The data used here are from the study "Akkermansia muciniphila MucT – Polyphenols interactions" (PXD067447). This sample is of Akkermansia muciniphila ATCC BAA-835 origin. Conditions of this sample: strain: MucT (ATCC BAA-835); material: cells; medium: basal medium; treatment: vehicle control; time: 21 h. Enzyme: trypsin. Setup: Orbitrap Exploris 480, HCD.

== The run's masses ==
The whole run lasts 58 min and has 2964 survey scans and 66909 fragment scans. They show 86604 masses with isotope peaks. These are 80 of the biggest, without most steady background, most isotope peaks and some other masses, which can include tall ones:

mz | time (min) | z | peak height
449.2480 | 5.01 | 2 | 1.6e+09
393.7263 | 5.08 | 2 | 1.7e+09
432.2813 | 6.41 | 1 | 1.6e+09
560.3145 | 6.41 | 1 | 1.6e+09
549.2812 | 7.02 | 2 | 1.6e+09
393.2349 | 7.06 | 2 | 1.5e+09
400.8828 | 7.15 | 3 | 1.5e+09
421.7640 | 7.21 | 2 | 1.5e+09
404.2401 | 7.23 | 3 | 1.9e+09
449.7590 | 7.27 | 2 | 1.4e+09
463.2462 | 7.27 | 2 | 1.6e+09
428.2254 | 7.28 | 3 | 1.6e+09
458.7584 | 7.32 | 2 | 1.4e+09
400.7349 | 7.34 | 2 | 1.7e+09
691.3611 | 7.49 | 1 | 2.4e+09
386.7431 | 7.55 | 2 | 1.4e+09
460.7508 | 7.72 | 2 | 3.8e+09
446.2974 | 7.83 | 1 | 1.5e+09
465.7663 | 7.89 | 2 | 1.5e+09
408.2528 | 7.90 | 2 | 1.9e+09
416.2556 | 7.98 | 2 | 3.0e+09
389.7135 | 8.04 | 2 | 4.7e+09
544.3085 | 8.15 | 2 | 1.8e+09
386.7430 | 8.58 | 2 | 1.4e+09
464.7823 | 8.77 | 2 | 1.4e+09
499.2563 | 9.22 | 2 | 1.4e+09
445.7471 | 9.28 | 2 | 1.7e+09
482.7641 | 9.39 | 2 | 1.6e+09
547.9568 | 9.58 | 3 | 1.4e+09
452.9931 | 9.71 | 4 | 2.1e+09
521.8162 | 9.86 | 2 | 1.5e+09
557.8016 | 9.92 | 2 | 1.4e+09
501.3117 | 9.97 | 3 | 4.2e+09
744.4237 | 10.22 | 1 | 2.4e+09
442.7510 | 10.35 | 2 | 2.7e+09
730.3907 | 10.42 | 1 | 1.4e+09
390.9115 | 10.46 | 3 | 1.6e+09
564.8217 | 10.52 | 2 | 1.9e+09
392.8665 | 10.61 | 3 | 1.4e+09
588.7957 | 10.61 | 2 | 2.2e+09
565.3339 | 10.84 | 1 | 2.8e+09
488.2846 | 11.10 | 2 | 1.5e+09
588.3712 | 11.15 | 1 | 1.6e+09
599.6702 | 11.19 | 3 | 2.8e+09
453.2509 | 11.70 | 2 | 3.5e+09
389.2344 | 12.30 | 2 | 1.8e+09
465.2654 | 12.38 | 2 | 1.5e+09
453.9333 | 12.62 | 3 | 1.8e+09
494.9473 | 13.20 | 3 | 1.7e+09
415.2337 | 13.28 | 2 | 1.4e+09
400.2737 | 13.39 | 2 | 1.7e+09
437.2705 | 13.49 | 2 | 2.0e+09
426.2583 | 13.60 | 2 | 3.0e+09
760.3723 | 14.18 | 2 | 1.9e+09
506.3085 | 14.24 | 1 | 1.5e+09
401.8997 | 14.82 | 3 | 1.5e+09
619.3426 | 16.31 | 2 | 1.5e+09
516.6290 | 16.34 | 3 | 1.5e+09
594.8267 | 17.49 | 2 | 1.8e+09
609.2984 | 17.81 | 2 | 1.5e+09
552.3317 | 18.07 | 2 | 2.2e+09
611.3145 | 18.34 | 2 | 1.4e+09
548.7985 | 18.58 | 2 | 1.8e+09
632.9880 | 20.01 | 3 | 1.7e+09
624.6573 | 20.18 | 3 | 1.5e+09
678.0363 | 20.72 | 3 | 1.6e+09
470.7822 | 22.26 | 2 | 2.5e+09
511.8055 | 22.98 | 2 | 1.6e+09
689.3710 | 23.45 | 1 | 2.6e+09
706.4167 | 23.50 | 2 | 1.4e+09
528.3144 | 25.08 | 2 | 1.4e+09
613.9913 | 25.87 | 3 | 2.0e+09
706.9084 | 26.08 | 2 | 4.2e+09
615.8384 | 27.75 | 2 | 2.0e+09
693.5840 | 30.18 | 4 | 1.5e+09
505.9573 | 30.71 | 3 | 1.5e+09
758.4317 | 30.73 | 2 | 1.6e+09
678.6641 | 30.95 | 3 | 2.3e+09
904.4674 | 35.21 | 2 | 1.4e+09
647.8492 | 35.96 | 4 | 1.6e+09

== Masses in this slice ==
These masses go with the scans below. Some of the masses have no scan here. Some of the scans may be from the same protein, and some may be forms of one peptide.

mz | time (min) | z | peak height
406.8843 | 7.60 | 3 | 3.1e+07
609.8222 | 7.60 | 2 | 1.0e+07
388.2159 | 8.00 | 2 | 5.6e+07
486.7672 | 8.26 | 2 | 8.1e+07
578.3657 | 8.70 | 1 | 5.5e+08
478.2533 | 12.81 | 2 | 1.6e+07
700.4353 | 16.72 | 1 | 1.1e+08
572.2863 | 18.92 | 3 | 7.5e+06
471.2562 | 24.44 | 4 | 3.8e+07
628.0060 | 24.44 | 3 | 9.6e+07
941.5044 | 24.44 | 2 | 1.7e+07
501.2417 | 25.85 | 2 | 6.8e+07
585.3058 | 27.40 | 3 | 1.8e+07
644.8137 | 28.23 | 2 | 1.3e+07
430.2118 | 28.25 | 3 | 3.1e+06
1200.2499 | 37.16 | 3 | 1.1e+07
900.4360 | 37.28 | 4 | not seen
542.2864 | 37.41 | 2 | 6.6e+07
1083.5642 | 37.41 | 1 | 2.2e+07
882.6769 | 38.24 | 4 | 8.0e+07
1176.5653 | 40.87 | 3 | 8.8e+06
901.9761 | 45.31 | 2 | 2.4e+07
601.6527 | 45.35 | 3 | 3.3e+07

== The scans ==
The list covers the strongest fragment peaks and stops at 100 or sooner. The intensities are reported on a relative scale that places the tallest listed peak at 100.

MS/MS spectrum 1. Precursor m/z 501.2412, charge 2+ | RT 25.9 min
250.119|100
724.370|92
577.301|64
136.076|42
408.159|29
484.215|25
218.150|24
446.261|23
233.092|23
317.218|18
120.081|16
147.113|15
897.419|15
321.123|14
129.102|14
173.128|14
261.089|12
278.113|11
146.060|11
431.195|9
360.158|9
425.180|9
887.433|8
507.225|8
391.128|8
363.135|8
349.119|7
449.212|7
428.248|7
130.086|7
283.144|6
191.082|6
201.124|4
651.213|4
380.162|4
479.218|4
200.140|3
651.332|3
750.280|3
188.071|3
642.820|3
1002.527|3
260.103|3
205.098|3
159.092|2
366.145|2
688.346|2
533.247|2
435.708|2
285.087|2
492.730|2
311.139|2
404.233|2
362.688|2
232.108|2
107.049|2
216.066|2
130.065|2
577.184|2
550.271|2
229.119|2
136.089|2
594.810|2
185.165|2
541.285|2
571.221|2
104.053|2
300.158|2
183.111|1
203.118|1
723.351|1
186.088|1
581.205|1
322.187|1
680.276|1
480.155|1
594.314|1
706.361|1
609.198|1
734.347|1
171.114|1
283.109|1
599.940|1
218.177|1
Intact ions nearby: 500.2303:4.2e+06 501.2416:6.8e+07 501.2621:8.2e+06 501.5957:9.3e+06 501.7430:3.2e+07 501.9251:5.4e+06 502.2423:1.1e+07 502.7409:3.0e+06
Best candidate: NYFMEVAK
Estimated probability: 0.99
Other contenders: none close
Peak labels:
147.113 → y1+
218.150 → y2+
317.218 → y3+
446.261 → y4+
577.301 → y5+
724.370 → y6+
362.688 → y6++
887.433 → y7+
278.113 → b2+
425.180 → b3+
129.102 → y1-H2O+
130.086 → y1-NH3+
200.140 → y2-H2O+
201.124 → y2-NH3+
428.248 → y4-H2O+
706.361 → y6-H2O+
435.708 → y7-NH3++
260.103 → b2-H2O+
261.089 → b2-NH3+
408.159 → b3-NH3+
250.119 → a2+
492.730 → precursor-NH3++
171.114 → int. VA
229.119 → int. EV
283.144 → int. YF-CO
311.139 → int. YF
360.158 → int. MEV
431.195 → int. MEVA
507.225 → int. FMEV
571.221 → int. YFME
104.053 → imm(M)
120.081 → imm(F)
136.076 → imm(Y)

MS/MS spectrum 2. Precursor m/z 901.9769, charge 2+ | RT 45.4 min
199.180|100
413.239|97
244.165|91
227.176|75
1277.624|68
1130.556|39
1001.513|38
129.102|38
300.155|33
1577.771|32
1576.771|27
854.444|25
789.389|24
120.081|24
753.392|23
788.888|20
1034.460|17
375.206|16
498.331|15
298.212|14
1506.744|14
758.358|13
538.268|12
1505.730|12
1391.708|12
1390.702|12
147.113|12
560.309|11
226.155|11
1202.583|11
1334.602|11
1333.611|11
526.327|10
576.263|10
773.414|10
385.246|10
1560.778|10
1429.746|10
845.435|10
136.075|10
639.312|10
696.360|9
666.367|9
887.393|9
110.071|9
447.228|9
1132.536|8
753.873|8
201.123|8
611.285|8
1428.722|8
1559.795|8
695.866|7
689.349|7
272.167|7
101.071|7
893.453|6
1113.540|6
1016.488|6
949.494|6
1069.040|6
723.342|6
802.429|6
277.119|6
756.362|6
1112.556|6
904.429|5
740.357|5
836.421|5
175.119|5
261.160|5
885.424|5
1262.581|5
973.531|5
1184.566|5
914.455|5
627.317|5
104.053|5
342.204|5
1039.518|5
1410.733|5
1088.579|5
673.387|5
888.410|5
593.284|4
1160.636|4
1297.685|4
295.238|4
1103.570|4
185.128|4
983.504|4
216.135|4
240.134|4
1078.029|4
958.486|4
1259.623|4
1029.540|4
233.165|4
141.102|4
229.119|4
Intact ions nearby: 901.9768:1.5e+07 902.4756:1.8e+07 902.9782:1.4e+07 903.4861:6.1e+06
Best candidate: IIADIFEFTSKYMPK
Estimated probability: 0.99
Other contenders: none close
Peak labels:
147.113 → y1+
244.165 → y2+
375.206 → y3+
538.268 → y4+
666.367 → y5+
753.392 → y6+
854.444 → y7+
1001.513 → y8+
1130.556 → y9+
1277.624 → y10+
639.312 → y10++
1390.702 → y11+
695.866 → y11++
1505.730 → y12+
1576.771 → y13+
788.888 → y13++
845.435 → y14++
227.176 → b2+
298.212 → b3+
413.239 → b4+
526.327 → b5+
673.387 → b6+
802.429 → b7+
949.494 → b8+
1428.722 → b12+
1559.795 → b13+
129.102 → y1-H2O+
226.155 → y2-H2O+
836.421 → y7-H2O+
983.504 → y8-H2O+
1112.556 → y9-H2O+
1113.540 → y9-NH3+
1259.623 → y10-H2O+
1410.733 → b12-H2O+
199.180 → a2+
385.246 → a4+
498.331 → a5+
893.453 → precursor-NH3++
185.128 → int. IA
201.123 → int. DI-CO
216.135 → int. SK
229.119 → int. DI
233.165 → int. IF-CO
261.160 → int. IF
277.119 → int. FE
300.155 → int. IAD
104.053 → imm(M)
120.081 → imm(F)
136.075 → imm(Y)
789.389 → y13++ iso1
1391.708 → y11+ iso1
1506.744 → y12+ iso1
1577.771 → y13+ iso1

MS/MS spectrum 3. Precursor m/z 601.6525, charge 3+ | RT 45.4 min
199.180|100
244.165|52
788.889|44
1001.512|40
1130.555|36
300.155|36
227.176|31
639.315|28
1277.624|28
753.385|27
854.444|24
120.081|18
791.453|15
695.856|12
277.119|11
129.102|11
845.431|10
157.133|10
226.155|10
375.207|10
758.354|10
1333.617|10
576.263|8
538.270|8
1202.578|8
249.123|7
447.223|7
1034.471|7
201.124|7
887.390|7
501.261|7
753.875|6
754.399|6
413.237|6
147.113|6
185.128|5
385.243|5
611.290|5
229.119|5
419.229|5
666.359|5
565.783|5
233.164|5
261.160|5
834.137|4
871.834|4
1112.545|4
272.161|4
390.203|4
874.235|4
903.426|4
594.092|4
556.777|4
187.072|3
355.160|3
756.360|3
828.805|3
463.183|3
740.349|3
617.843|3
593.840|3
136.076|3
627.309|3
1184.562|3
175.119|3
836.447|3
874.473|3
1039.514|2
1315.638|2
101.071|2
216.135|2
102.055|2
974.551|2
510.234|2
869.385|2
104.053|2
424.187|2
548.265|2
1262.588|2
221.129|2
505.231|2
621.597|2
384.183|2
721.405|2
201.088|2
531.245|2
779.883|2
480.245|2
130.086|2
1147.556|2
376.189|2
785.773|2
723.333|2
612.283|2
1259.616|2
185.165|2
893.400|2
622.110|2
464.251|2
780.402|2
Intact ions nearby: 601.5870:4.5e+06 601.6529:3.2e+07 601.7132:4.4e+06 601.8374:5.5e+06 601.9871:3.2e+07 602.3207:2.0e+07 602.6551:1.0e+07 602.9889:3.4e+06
Same neutral mass as scan 2, in a different charge state and at about the same time. Recurring here: that scan's y7+, y8+, y9+, y10+, y10++, y11++, y13++ and y14++.
Best candidate: IIADIFEFTSKYMPK
Estimated probability: 0.99
Other contenders: none close
Peak labels:
147.113 → y1+
244.165 → y2+
375.207 → y3+
538.270 → y4+
666.359 → y5+
854.444 → y7+
1001.512 → y8+
501.261 → y8++
1130.555 → y9+
565.783 → y9++
1277.624 → y10+
639.315 → y10++
695.856 → y11++
788.889 → y13++
845.431 → y14++
227.176 → b2+
413.237 → b4+
129.102 → y1-H2O+
130.086 → y1-NH3+
226.155 → y2-H2O+
1112.545 → y9-H2O+
556.777 → y9-H2O++
1259.616 → y10-H2O+
779.883 → y13-H2O++
199.180 → a2+
385.243 → a4+
157.133 → int. IA-CO
185.128 → int. IA
187.072 → int. AD
201.124 → int. DI-CO
216.135 → int. SK
221.129 → int. FT-CO
229.119 → int. DI
233.164 → int. IF-CO
249.123 → int. FT
261.160 → int. IF
277.119 → int. FE
300.155 → int. IAD
376.189 → int. DIF
390.203 → int. IFE
424.187 → int. FEF
447.223 → int. ADIF
464.251 → int. FTSK
480.245 → int. TSKY
505.231 → int. DIFE
510.234 → int. SKYM
102.055 → imm(E)
104.053 → imm(M)
120.081 → imm(F)
136.076 → imm(Y)

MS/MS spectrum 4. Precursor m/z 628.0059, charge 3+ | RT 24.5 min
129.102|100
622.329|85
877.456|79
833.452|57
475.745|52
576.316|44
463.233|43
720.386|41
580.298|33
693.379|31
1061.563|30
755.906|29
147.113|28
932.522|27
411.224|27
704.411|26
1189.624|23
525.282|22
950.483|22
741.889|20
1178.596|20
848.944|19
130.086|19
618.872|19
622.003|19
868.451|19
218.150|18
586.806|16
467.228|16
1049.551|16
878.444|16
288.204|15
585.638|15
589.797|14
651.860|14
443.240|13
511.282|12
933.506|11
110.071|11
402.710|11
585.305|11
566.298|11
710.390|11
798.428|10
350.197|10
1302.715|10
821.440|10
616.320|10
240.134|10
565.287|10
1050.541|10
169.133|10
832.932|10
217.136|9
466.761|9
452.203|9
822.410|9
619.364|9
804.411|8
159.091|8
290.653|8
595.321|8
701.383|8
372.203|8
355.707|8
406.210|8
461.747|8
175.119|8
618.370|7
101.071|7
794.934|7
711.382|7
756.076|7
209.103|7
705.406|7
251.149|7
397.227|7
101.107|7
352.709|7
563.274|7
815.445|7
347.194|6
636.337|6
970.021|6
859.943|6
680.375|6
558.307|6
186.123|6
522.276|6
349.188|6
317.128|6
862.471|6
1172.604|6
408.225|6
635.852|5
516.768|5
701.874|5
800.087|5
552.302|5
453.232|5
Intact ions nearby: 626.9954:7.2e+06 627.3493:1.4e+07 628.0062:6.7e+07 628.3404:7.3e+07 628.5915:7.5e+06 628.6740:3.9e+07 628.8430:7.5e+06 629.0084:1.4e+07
Best candidate: KGWAHLQEVEKLGGMAK
Estimated probability: 0.99
Other contenders: none close
Peak labels:
147.113 → y1+
218.150 → y2+
349.188 → y3+
406.210 → y4+
463.233 → y5+
576.316 → y6+
704.411 → y7+
352.709 → y7++
833.452 → y8+
932.522 → y9+
466.761 → y9++
1061.563 → y10+
1189.624 → y11+
595.321 → y11++
1302.715 → y12+
651.860 → y12++
720.386 → y13++
755.906 → y14++
848.944 → y15++
566.298 → y15+++
877.456 → y16++
585.305 → y16+++
186.123 → b2+
372.203 → b3+
443.240 → b4+
580.298 → b5+
290.653 → b5++
693.379 → b6+
347.194 → b6++
821.440 → b7+
411.224 → b7++
950.483 → b8+
475.745 → b8++
1049.551 → b9+
525.282 → b9++
1178.596 → b10+
589.797 → b10++
710.390 → b12++
832.932 → b15++
868.451 → b16++
129.102 → y1-H2O+
130.086 → y1-NH3+
815.445 → y8-H2O+
408.225 → y8-H2O++
522.276 → y10-H2O++
1172.604 → y11-NH3+
586.806 → y11-NH3++
711.382 → y13-H2O++
563.274 → b5-NH3+
804.411 → b7-NH3+
402.710 → b7-NH3++
467.228 → b8-NH3++
516.768 → b9-NH3++
701.383 → b12-H2O++
701.874 → b12-NH3++
859.943 → b16-NH3++
101.107 → a1+
552.302 → a5+
622.003 → precursor-H2O+++
622.329 → precursor-NH3+++
209.103 → int. AH
251.149 → int. HL
317.128 → int. GGMA
452.203 → int. GWAH
101.071 → imm(Q)
110.071 → imm(H)
159.091 → imm(W)
585.638 → y16+++ iso1

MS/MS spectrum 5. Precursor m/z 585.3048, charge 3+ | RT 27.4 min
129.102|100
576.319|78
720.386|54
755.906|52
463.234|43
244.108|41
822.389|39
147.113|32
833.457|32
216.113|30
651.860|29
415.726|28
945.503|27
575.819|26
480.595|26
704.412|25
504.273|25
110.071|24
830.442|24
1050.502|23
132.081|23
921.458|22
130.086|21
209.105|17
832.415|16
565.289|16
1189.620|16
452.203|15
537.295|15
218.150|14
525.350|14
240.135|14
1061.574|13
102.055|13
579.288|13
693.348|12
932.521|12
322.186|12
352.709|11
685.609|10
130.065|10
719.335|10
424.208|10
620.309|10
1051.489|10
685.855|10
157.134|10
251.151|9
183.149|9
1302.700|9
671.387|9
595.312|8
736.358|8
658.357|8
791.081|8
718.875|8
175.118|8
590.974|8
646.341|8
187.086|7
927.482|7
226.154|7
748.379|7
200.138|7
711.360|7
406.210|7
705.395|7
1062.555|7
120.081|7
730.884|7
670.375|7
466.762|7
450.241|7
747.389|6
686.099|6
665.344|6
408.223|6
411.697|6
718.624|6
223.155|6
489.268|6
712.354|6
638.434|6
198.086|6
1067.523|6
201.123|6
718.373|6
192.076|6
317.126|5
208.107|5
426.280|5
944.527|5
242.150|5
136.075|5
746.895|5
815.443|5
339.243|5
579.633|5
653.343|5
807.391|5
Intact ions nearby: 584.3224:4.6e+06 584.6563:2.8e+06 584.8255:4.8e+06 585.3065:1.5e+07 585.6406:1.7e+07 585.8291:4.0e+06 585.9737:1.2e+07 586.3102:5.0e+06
Compared with scan 4, the neutral mass is about 128.10 Da lighter. The peaks in common include that scan's y9++, y10+, y11+, y11++, y12+, y12++, y13++ and y14++. Moved by the same mass, divided by the ion's charge: that scan's b5+ to 452.203 (b4+ here), b6+ to 565.289 (b5+ here), b7+ to 693.348 (b6+ here), b8+ to 822.389 (b7+ here), b8++ to 411.697 (b7++ here).
Best candidate: GWAHLQEVEKLGGMAK
Estimated probability: 0.99
Other contenders: none close
Peak labels:
147.113 → y1+
218.150 → y2+
406.210 → y4+
463.234 → y5+
576.319 → y6+
704.412 → y7+
352.709 → y7++
833.457 → y8+
932.521 → y9+
466.762 → y9++
1061.574 → y10+
1189.620 → y11+
595.312 → y11++
1302.700 → y12+
651.860 → y12++
720.386 → y13++
480.595 → y13+++
755.906 → y14++
504.273 → y14+++
244.108 → b2+
452.203 → b4+
565.289 → b5+
693.348 → b6+
822.389 → b7+
411.697 → b7++
921.458 → b8+
1050.502 → b9+
646.341 → b11++
129.102 → y1-H2O+
130.086 → y1-NH3+
200.138 → y2-H2O+
201.123 → y2-NH3+
815.443 → y8-H2O+
408.223 → y8-H2O++
746.895 → y14-H2O++
747.389 → y14-NH3++
216.113 → a2+
424.208 → a4+
537.295 → a5+
579.633 → precursor-NH3+++
209.105 → int. AH
223.155 → int. HL-CO
242.150 → int. LQ
251.151 → int. HL
317.126 → int. GGMA
322.186 → int. AHL
102.055 → imm(E)
110.071 → imm(H)

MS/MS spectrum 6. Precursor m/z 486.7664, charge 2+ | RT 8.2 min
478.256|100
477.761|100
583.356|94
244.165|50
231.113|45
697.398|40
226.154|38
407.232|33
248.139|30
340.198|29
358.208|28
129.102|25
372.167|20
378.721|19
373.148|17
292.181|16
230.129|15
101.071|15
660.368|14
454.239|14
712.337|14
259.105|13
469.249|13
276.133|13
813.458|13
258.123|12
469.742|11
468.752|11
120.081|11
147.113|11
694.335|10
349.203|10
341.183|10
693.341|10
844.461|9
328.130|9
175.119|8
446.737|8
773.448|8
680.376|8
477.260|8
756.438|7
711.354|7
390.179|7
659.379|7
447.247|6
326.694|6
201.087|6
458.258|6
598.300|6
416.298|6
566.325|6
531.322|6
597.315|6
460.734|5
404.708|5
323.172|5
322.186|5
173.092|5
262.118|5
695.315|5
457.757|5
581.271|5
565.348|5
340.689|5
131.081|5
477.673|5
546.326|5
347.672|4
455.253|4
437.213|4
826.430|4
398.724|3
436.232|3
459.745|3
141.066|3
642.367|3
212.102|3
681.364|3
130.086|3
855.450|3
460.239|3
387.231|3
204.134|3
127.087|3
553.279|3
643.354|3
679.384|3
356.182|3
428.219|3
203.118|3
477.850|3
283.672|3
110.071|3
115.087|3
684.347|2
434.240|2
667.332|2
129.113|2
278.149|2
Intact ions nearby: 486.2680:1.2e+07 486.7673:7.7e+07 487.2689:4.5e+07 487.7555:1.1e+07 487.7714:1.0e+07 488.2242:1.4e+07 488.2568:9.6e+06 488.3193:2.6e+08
Best candidate: QFNPKNPK
Estimated probability: 0.99
Other contenders: none close
Peak labels:
147.113 → y1+
244.165 → y2+
358.208 → y3+
583.356 → y5+
292.181 → y5++
697.398 → y6+
349.203 → y6++
844.461 → y7+
276.133 → b2+
390.179 → b3+
129.102 → y1-H2O+
130.086 → y1-NH3+
226.154 → y2-H2O+
340.198 → y3-H2O+
341.183 → y3-NH3+
566.325 → y5-NH3+
283.672 → y5-NH3++
680.376 → y6-NH3+
340.689 → y6-NH3++
258.123 → b2-H2O+
259.105 → b2-NH3+
372.167 → b3-H2O+
373.148 → b3-NH3+
597.315 → b5-H2O+
598.300 → b5-NH3+
711.354 → b6-H2O+
712.337 → b6-NH3+
356.182 → b6-H2O++
404.708 → b7-H2O++
101.071 → a1+
248.139 → a2+
477.761 → precursor-H2O++
478.256 → precursor-NH3++
212.102 → int. NP
262.118 → int. FN
454.239 → int. NPKN
120.081 → imm(F)

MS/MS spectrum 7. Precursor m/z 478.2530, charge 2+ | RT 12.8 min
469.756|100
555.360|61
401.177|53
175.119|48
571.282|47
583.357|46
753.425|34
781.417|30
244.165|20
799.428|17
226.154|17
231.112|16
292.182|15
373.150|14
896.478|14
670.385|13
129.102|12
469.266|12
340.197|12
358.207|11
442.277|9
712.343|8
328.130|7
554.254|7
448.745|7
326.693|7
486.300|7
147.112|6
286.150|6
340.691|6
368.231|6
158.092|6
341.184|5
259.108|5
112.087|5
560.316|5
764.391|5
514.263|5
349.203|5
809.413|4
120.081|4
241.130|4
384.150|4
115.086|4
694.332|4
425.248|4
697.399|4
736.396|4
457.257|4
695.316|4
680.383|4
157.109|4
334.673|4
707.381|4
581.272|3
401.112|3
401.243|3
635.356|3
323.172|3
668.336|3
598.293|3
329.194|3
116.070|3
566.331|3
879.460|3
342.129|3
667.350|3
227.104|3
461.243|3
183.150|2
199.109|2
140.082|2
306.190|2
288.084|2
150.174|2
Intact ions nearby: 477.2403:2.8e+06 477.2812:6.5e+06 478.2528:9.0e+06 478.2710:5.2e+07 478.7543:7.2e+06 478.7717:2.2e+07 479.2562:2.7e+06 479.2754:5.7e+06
Against scan 6, the neutral mass is about 17.03 Da lighter. Recurring here: that scan's y1+, y2+, y3+, y5+, y5++, y6+ and y6++. Moved by the same mass: scan 6's b2+ to 259.108, b3+ to 373.150.
Best candidate: (-17.03)-QFNPKNPK
Estimated probability: 0.99
Other contenders: none close
Peak labels:
147.112 → y1+
244.165 → y2+
358.207 → y3+
486.300 → y4+
583.357 → y5+
292.182 → y5++
697.399 → y6+
349.203 → y6++
259.108 → b2+
373.150 → b3+
598.293 → b5+
712.343 → b6+
129.102 → y1-H2O+
226.154 → y2-H2O+
340.197 → y3-H2O+
341.184 → y3-NH3+
566.331 → y5-NH3+
340.691 → y6-NH3++
581.272 → b5-NH3+
694.332 → b6-H2O+
695.316 → b6-NH3+
231.112 → a2+
120.081 → imm(F)
Probably mixed in: REDLGPIR (2+), giving y1+ 175.119, b2+ 286.150, b3+ 401.177, y4+ 442.277, b4+ 514.263, y5+ 555.360, b5+ 571.282, b6+ 668.336, y6+ 670.385, b7+ 781.417, y7+ 799.428

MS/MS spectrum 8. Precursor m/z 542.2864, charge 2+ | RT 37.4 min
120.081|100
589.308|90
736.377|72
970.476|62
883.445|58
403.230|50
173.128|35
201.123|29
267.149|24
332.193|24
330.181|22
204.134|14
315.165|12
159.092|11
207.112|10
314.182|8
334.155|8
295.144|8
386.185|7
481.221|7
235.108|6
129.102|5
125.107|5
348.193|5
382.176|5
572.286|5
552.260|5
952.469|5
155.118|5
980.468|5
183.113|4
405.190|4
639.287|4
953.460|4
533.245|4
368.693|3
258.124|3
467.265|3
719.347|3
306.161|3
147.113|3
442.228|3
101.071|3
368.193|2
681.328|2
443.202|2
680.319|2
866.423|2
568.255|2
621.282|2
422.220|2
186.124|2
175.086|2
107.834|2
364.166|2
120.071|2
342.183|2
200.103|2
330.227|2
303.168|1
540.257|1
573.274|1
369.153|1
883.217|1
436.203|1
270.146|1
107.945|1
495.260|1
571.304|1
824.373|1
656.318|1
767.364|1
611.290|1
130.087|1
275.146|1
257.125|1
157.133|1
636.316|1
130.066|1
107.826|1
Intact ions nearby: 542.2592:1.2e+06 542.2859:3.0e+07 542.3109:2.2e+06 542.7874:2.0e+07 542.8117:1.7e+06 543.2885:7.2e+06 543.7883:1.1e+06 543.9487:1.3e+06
Best candidate: LSFFWAQGK
Estimated probability: 0.99
Other contenders: none close
Peak labels:
147.113 → y1+
204.134 → y2+
332.193 → y3+
403.230 → y4+
589.308 → y5+
736.377 → y6+
368.693 → y6++
883.445 → y7+
442.228 → y7++
970.476 → y8+
201.123 → b2+
348.193 → b3+
495.260 → b4+
129.102 → y1-H2O+
130.087 → y1-NH3+
186.124 → y2-H2O+
314.182 → y3-H2O+
315.165 → y3-NH3+
572.286 → y5-NH3+
719.347 → y6-NH3+
866.423 → y7-NH3+
952.469 → y8-H2O+
953.460 → y8-NH3+
183.113 → b2-H2O+
330.181 → b3-H2O+
173.128 → a2+
467.265 → a4+
200.103 → int. AQ
207.112 → int. SF-CO
235.108 → int. SF
257.125 → int. AQG
258.124 → int. WA
267.149 → int. FF-CO
295.144 → int. FF
306.161 → int. FW-CO
334.155 → int. FW
364.166 → int. SFF-H2O
382.176 → int. SFF
386.185 → int. WAQ
405.190 → int. FWA
443.202 → int. WAQG
481.221 → int. FFW
552.260 → int. FFWA
568.255 → int. SFFW
101.071 → imm(Q)
120.081 → imm(F)
159.092 → imm(W)

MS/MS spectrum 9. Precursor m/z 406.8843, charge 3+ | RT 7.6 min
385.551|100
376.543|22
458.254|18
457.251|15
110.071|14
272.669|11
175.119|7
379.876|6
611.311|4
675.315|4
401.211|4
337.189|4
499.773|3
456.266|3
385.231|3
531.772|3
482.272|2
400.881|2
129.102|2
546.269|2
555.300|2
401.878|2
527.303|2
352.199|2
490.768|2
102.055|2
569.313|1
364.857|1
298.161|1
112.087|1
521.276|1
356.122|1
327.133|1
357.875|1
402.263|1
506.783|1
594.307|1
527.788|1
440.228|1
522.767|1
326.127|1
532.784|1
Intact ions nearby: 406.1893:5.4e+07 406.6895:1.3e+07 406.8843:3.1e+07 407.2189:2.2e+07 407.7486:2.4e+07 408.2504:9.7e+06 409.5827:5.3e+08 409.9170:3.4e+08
Best candidate: M(+15.99)RIEEAAARR
Estimated probability: 0.99
Other contenders: none close
Peak labels:
175.119 → y1+
402.263 → y3+
272.669 → y5++
337.189 → y6++
458.254 → y8++
357.875 → y9+++
546.269 → b4+
675.315 → b5+
522.767 → b9++
385.231 → y3-NH3+
456.266 → y4-NH3+
527.303 → y5-NH3+
527.788 → y9-NH3++
482.272 → b4-CH4SO+
611.311 → b5-CH4SO+
385.551 → precursor-CH4SO+++
400.881 → precursor-H2O+++
401.211 → precursor-NH3+++
102.055 → imm(E)
112.087 → imm(R-NH3)

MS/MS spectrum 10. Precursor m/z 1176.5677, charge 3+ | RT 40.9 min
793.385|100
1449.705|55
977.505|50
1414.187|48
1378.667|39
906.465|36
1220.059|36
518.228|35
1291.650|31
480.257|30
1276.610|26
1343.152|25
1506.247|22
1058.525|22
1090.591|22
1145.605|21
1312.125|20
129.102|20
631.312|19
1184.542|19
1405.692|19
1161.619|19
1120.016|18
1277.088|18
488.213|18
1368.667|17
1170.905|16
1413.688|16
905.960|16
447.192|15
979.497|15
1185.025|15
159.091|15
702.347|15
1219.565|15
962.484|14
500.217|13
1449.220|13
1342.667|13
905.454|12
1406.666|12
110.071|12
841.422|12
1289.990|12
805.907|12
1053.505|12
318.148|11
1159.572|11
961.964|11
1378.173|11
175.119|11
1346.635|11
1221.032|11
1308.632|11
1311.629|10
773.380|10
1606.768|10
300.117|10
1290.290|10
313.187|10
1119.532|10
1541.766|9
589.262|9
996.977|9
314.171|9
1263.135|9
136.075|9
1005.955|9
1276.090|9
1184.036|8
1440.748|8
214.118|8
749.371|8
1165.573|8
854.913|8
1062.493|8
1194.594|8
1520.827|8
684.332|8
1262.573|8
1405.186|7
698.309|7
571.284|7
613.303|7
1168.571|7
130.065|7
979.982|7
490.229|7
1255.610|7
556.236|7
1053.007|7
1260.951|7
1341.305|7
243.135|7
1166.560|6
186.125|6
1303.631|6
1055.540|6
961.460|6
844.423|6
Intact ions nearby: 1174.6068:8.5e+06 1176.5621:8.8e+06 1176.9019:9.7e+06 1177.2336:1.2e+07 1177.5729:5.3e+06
Best candidate: TCIEALAAACGHTQSLHTNSLDEAIALPTDFSAR
Estimated probability: 0.99
Other contenders: none close
Peak labels:
175.119 → y1+
480.257 → y4+
793.385 → y7+
906.465 → y8+
977.505 → y9+
1090.591 → y10+
1161.619 → y11+
1405.692 → y13+
979.497 → y18++
1342.667 → y25++
1378.173 → y26++
1413.688 → y27++
1449.220 → y28++
318.148 → b3+
447.192 → b4+
518.228 → b5+
631.312 → b6+
702.347 → b7+
773.380 → b8+
844.423 → b9+
961.964 → b19++
1119.532 → b22++
1184.036 → b23++
1219.565 → b24++
1276.090 → b25++
1311.629 → b26++
1405.186 → y27-NH3++
500.217 → b5-H2O+
613.303 → b6-H2O+
684.332 → b7-H2O+
1053.007 → b21-H2O++
1053.505 → b21-NH3++
490.229 → a5+
1170.905 → precursor-NH3+++
214.118 → int. AAA
243.135 → int. IE
314.171 → int. IEA
110.071 → imm(H)
1184.542 → b23++ iso1
1220.059 → b24++ iso1
1312.125 → b26++ iso1
1414.187 → y27++ iso1

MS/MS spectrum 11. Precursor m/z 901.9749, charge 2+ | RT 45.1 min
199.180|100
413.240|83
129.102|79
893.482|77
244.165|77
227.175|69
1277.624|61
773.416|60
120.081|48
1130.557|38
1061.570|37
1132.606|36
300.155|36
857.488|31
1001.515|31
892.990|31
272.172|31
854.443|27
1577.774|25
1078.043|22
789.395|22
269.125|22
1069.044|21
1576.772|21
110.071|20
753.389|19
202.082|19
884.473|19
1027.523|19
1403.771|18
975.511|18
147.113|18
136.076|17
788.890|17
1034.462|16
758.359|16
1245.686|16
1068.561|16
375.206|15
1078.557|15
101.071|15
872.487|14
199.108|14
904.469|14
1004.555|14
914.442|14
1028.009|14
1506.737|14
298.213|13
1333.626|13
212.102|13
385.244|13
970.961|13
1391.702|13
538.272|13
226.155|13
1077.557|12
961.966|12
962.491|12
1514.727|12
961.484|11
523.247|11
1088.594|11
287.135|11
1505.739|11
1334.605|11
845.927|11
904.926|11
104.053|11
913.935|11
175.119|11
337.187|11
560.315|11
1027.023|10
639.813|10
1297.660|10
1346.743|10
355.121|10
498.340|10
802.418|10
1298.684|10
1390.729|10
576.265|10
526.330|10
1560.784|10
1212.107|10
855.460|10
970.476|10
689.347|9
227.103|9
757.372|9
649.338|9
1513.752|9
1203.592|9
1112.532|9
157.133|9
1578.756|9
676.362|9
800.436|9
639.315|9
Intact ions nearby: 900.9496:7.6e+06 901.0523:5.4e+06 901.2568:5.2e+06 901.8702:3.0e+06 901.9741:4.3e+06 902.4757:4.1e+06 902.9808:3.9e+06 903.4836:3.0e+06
Same neutral mass as scan 3, in a different charge state and at about the same time. Shared peaks include that scan's y3+, y4+, y7+, y8+, y9+, y10+, y10++ and y13++.
Best candidate: IIADIFEFTSKYMPK
Estimated probability: 0.99
Other contenders: none close
Peak labels:
147.113 → y1+
244.165 → y2+
375.206 → y3+
538.272 → y4+
854.443 → y7+
1001.515 → y8+
1130.557 → y9+
1277.624 → y10+
639.315 → y10++
1505.739 → y12+
1576.772 → y13+
788.890 → y13++
227.175 → b2+
298.213 → b3+
413.240 → b4+
129.102 → y1-H2O+
226.155 → y2-H2O+
649.338 → y5-NH3+
199.180 → a2+
385.244 → a4+
300.155 → int. IAD
104.053 → imm(M)
120.081 → imm(F)
136.076 → imm(Y)
639.813 → y10++ iso1
789.395 → y13++ iso1
1506.737 → y12+ iso1
1577.774 → y13+ iso1

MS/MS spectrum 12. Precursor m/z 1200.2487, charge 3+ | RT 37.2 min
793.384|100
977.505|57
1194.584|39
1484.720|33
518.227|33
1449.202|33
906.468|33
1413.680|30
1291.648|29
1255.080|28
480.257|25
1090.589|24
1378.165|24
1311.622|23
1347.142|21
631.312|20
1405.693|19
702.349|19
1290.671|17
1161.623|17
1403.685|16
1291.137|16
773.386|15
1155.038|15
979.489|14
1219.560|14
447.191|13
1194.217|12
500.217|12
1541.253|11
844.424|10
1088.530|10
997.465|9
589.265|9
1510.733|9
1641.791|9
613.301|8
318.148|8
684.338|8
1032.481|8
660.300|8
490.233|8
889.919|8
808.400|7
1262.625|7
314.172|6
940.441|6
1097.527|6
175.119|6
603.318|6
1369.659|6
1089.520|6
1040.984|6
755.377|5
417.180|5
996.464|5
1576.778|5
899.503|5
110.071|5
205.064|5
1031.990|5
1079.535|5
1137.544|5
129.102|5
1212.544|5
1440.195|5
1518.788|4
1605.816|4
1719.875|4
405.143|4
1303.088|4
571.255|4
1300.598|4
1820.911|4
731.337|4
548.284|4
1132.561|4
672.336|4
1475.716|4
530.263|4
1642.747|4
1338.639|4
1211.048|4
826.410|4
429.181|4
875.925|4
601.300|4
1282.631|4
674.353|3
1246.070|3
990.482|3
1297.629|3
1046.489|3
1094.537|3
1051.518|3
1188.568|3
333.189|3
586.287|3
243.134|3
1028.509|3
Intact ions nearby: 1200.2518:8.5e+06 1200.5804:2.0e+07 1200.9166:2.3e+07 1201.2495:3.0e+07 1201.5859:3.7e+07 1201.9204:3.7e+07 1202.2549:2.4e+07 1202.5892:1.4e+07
Relative to scan 10, the neutral mass is about 71.04 Da heavier. The peaks in common include scan 10's y4+, y7+, y8+, y9+, y10+, y11+, y13+ and y18++. Moved by the same mass, divided by the ion's charge: scan 10's b19++ to 997.465, b22++ to 1155.038, b23++ to 1219.560, b24++ to 1255.080, b25++ to 1311.622.
Best candidate: TCIEALAAAC(+71.04)GHTQSLHTNSLDEAIALPTDFSAR
Estimated probability: 0.90
Other contenders: none close
Peak labels:
175.119 → y1+
333.189 → y3+
480.257 → y4+
793.384 → y7+
906.468 → y8+
977.505 → y9+
1090.589 → y10+
1161.623 → y11+
1290.671 → y12+
1405.693 → y13+
1518.788 → y14+
1605.816 → y15+
1719.875 → y16+
1820.911 → y17+
979.489 → y18++
1079.535 → y20++
1262.625 → y23++
1291.137 → y24++
1378.165 → y25++
1413.680 → y26++
1449.202 → y27++
1484.720 → y28++
1541.253 → y29++
1576.778 → y30++
1094.537 → y31+++
205.064 → b2+
318.148 → b3+
447.191 → b4+
518.227 → b5+
631.312 → b6+
702.349 → b7+
773.386 → b8+
844.424 → b9+
1212.544 → b12+
1641.791 → b16+
889.919 → b17++
940.441 → b18++
997.465 → b19++
1040.984 → b20++
1097.527 → b21++
1155.038 → b22++
1219.560 → b23++
1255.080 → b24++
1311.622 → b25++
1347.142 → b26++
1403.685 → b27++
1282.631 → y24-NH3++
1369.659 → y25-NH3++
1440.195 → y27-H2O++
1475.716 → y28-H2O++
429.181 → b4-H2O+
500.217 → b5-H2O+
613.301 → b6-H2O+
684.338 → b7-H2O+
755.377 → b8-H2O+
826.410 → b9-H2O+
1088.530 → b21-H2O++
1211.048 → b23-NH3++
1246.070 → b24-H2O++
1338.639 → b26-NH3++
490.233 → a5+
603.318 → a6+
674.353 → a7+
1194.584 → precursor-NH3+++
243.134 → int. IE
314.172 → int. IEA
417.180 → int. CIEA
110.071 → imm(H)
1291.648 → y24++ iso1

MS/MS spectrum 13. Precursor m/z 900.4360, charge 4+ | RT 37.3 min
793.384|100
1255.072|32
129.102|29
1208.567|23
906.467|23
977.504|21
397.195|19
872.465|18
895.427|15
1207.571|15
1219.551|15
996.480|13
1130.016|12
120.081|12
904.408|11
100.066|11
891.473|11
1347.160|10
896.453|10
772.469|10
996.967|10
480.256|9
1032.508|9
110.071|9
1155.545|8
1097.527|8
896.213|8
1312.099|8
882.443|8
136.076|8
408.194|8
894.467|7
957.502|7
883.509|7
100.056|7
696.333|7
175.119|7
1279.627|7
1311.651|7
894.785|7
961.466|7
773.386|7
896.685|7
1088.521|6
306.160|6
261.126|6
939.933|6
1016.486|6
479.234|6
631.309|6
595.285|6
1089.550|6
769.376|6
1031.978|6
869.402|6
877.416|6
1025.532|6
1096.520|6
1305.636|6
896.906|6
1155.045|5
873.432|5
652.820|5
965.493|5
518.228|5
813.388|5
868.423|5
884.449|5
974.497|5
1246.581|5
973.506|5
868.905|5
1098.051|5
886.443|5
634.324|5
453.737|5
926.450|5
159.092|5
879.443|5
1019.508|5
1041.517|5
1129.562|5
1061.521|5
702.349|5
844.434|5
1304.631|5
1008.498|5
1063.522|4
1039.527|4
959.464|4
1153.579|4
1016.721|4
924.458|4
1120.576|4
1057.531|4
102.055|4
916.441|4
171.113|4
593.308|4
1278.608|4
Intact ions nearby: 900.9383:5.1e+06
Best candidate: TCIEALAAAC(+71.04)GHTQSLHTNSLDEAIALPTDFSAR
Estimated probability: 0.30
Other contenders: other (confidence 0.70)
Peak labels:
175.119 → y1+
480.256 → y4+
595.285 → y5+
696.333 → y6+
793.384 → y7+
397.195 → y7++
906.467 → y8+
453.737 → y8++
977.504 → y9+
518.228 → b5+
631.309 → b6+
702.349 → b7+
773.386 → b8+
844.434 → b9+
1097.527 → b21++
1155.045 → b22++
1219.551 → b23++
813.388 → b23+++
1255.072 → b24++
1031.978 → b20-H2O++
1088.521 → b21-H2O++
1246.581 → b24-NH3++
102.055 → imm(E)
110.071 → imm(H)
120.081 → imm(F)
1155.545 → b22++ iso1

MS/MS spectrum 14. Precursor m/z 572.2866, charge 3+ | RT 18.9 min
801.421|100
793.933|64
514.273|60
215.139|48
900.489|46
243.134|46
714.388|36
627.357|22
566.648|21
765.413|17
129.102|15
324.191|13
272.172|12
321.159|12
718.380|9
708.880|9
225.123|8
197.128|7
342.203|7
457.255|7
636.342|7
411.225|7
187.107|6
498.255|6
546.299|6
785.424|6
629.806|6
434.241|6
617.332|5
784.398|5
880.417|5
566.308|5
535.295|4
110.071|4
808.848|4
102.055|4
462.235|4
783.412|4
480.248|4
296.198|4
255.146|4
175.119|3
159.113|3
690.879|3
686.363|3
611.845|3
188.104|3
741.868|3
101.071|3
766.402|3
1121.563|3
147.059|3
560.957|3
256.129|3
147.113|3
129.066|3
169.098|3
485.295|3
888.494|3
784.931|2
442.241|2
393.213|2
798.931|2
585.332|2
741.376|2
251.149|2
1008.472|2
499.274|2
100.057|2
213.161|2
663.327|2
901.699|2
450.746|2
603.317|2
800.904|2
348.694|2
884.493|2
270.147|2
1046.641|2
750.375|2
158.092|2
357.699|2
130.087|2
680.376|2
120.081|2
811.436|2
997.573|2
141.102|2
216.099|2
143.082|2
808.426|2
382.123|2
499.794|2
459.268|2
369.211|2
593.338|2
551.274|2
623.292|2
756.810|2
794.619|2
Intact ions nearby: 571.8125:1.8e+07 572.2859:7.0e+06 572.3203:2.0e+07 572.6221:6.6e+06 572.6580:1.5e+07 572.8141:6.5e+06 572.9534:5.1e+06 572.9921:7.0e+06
Best candidate: NTQLHLQDETTIC(+71.04)K
Estimated probability: 0.40
Other contenders: other (confidence 0.60)
Peak labels:
147.113 → y1+
321.159 → y2+
434.241 → y3+
535.295 → y4+
636.342 → y5+
880.417 → y7+
1008.472 → y8+
1121.563 → y9+
629.806 → y10++
686.363 → y11++
750.375 → y12++
800.904 → y13++
216.099 → b2+
129.102 → y1-H2O+
130.087 → y1-NH3+
741.376 → y12-H2O++
741.868 → y12-NH3++
188.104 → a2+
101.071 → imm(Q)
102.055 → imm(E)
110.071 → imm(H)

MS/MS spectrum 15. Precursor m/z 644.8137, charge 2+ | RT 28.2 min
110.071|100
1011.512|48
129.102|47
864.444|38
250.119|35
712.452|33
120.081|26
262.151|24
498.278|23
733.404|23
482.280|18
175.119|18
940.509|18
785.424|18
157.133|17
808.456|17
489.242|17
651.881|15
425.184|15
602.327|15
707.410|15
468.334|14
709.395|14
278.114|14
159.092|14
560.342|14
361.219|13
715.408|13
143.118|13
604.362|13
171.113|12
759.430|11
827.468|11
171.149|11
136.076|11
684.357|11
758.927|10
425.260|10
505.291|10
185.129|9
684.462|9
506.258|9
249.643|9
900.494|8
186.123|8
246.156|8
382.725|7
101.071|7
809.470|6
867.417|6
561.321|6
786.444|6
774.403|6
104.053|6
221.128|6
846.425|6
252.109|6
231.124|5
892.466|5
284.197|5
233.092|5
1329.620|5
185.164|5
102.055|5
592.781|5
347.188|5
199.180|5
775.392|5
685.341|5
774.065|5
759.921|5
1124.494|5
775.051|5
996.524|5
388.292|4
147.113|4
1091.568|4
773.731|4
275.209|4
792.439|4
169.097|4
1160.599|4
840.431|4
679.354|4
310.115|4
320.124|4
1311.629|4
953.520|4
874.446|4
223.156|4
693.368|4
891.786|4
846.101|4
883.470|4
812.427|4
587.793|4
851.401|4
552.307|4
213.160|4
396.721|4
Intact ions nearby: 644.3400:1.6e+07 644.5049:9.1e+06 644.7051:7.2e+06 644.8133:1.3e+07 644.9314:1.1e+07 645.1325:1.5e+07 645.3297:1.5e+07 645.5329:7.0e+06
Compared with scan 1, the neutral mass is about 287.15 Da heavier. Shared peaks include that scan's b2+ and b3+. Moved by the same mass: that scan's y2+ to 505.291 (y4+ here), y3+ to 604.362 (y5+ here), y4+ to 733.404 (y6+ here), y5+ to 864.444 (y7+ here), y6+ to 1011.512 (y8+ here).
Best candidate: NYFMEVAKMR
Estimated probability: 0.99
Other contenders: none close
Peak labels:
175.119 → y1+
505.291 → y4+
604.362 → y5+
733.404 → y6+
864.444 → y7+
1011.512 → y8+
506.258 → y8++
587.793 → y9++
278.114 → b2+
425.184 → b3+
846.425 → y7-H2O+
250.119 → a2+
102.055 → imm(E)
104.053 → imm(M)
120.081 → imm(F)
136.076 → imm(Y)

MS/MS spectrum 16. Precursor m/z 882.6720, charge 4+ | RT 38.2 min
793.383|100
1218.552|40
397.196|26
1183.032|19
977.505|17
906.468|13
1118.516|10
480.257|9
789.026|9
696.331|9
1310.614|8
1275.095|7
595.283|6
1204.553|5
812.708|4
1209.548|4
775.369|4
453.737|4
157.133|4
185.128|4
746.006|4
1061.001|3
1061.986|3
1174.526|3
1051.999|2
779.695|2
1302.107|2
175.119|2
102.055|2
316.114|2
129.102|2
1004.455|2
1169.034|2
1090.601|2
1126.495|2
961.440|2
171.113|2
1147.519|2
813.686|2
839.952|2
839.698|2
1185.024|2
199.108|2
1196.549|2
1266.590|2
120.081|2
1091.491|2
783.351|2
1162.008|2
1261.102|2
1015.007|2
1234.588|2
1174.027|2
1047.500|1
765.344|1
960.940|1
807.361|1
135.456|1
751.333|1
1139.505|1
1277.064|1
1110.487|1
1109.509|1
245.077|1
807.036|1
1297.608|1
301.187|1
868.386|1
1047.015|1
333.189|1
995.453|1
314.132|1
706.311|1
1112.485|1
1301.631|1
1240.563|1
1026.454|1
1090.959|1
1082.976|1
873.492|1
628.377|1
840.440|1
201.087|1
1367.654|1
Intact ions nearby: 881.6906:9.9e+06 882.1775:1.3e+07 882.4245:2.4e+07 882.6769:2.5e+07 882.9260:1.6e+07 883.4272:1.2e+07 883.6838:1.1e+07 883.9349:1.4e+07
Same neutral mass as scan 10, at another charge, but 3 min earlier. The peaks in common include scan 10's y1+, y4+, y7+, y8+ and y9+.
Best candidate: TCIEALAAACGHTQSLHTNSLDEAIALPTDFSAR
Estimated probability: 0.90
Other contenders: none close
Peak labels:
175.119 → y1+
333.189 → y3+
480.257 → y4+
595.283 → y5+
696.331 → y6+
793.383 → y7+
397.196 → y7++
906.468 → y8+
453.737 → y8++
977.505 → y9+
1004.455 → b11+
775.369 → y7-H2O+
157.133 → int. AL-CO
171.113 → int. PT-CO
185.128 → int. AL
199.108 → int. PT
201.087 → int. EA
245.077 → int. DE
314.132 → int. PTD
316.114 → int. DEA
102.055 → imm(E)
120.081 → imm(F)

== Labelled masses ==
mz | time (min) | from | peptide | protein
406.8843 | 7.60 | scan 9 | M(+15.99)RIEEAAARR | methylmalonyl-CoA mutase (B2UNS8)
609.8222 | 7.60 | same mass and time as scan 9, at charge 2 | M(+15.99)RIEEAAARR | methylmalonyl-CoA mutase (B2UNS8)
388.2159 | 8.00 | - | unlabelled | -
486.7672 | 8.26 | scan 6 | QFNPKNPK | methylmalonyl-CoA mutase (B2UNS8)
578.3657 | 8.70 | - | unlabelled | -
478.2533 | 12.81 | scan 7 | (-17.03)-QFNPKNPK | methylmalonyl-CoA mutase (B2UNS8)
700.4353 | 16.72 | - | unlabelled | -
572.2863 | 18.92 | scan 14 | NTQLHLQDETTIC(+71.04)K (only a guess) | methylmalonyl-CoA mutase (B2UNS8), if the peptide is right
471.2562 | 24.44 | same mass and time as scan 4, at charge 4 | KGWAHLQEVEKLGGMAK | methylmalonyl-CoA mutase (B2UNS8)
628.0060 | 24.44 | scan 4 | KGWAHLQEVEKLGGMAK | methylmalonyl-CoA mutase (B2UNS8)
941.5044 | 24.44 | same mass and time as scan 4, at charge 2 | KGWAHLQEVEKLGGMAK | methylmalonyl-CoA mutase (B2UNS8)
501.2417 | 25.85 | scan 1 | NYFMEVAK | methylmalonyl-CoA mutase (B2UNS8)
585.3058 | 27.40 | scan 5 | GWAHLQEVEKLGGMAK | methylmalonyl-CoA mutase (B2UNS8)
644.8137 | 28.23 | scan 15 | NYFMEVAKMR | methylmalonyl-CoA mutase (B2UNS8)
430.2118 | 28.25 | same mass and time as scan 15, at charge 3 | NYFMEVAKMR | methylmalonyl-CoA mutase (B2UNS8)
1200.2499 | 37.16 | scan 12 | TCIEALAAAC(+71.04)GHTQSLHTNSLDEAIALPTDFSAR | methylmalonyl-CoA mutase (B2UNS8)
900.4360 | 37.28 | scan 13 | TCIEALAAAC(+71.04)GHTQSLHTNSLDEAIALPTDFSAR (only a guess) | methylmalonyl-CoA mutase (B2UNS8), if the peptide is right
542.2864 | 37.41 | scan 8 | LSFFWAQGK | methylmalonyl-CoA mutase (B2UNS8)
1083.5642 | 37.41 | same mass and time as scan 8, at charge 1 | LSFFWAQGK | methylmalonyl-CoA mutase (B2UNS8)
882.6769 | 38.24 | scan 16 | TCIEALAAACGHTQSLHTNSLDEAIALPTDFSAR | methylmalonyl-CoA mutase (B2UNS8)
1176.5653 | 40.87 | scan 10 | TCIEALAAACGHTQSLHTNSLDEAIALPTDFSAR | methylmalonyl-CoA mutase (B2UNS8)
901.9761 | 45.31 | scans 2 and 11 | IIADIFEFTSKYMPK | methylmalonyl-CoA mutase (B2UNS8)
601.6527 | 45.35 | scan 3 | IIADIFEFTSKYMPK | methylmalonyl-CoA mutase (B2UNS8)

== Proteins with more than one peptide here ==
- Scans 1, 2, 3, 4, 5, 6, 7, 8, 9, 10, 11, 12, 15 and 16: 9 peptides of methylmalonyl-CoA mutase (Amuc_1983, B2UNS8). These scans cover residues 211-225, 275-293, 305-312, 339-372, 410-426 and 435-444 of its 714 residues. Scans 13 and 14 may belong here too.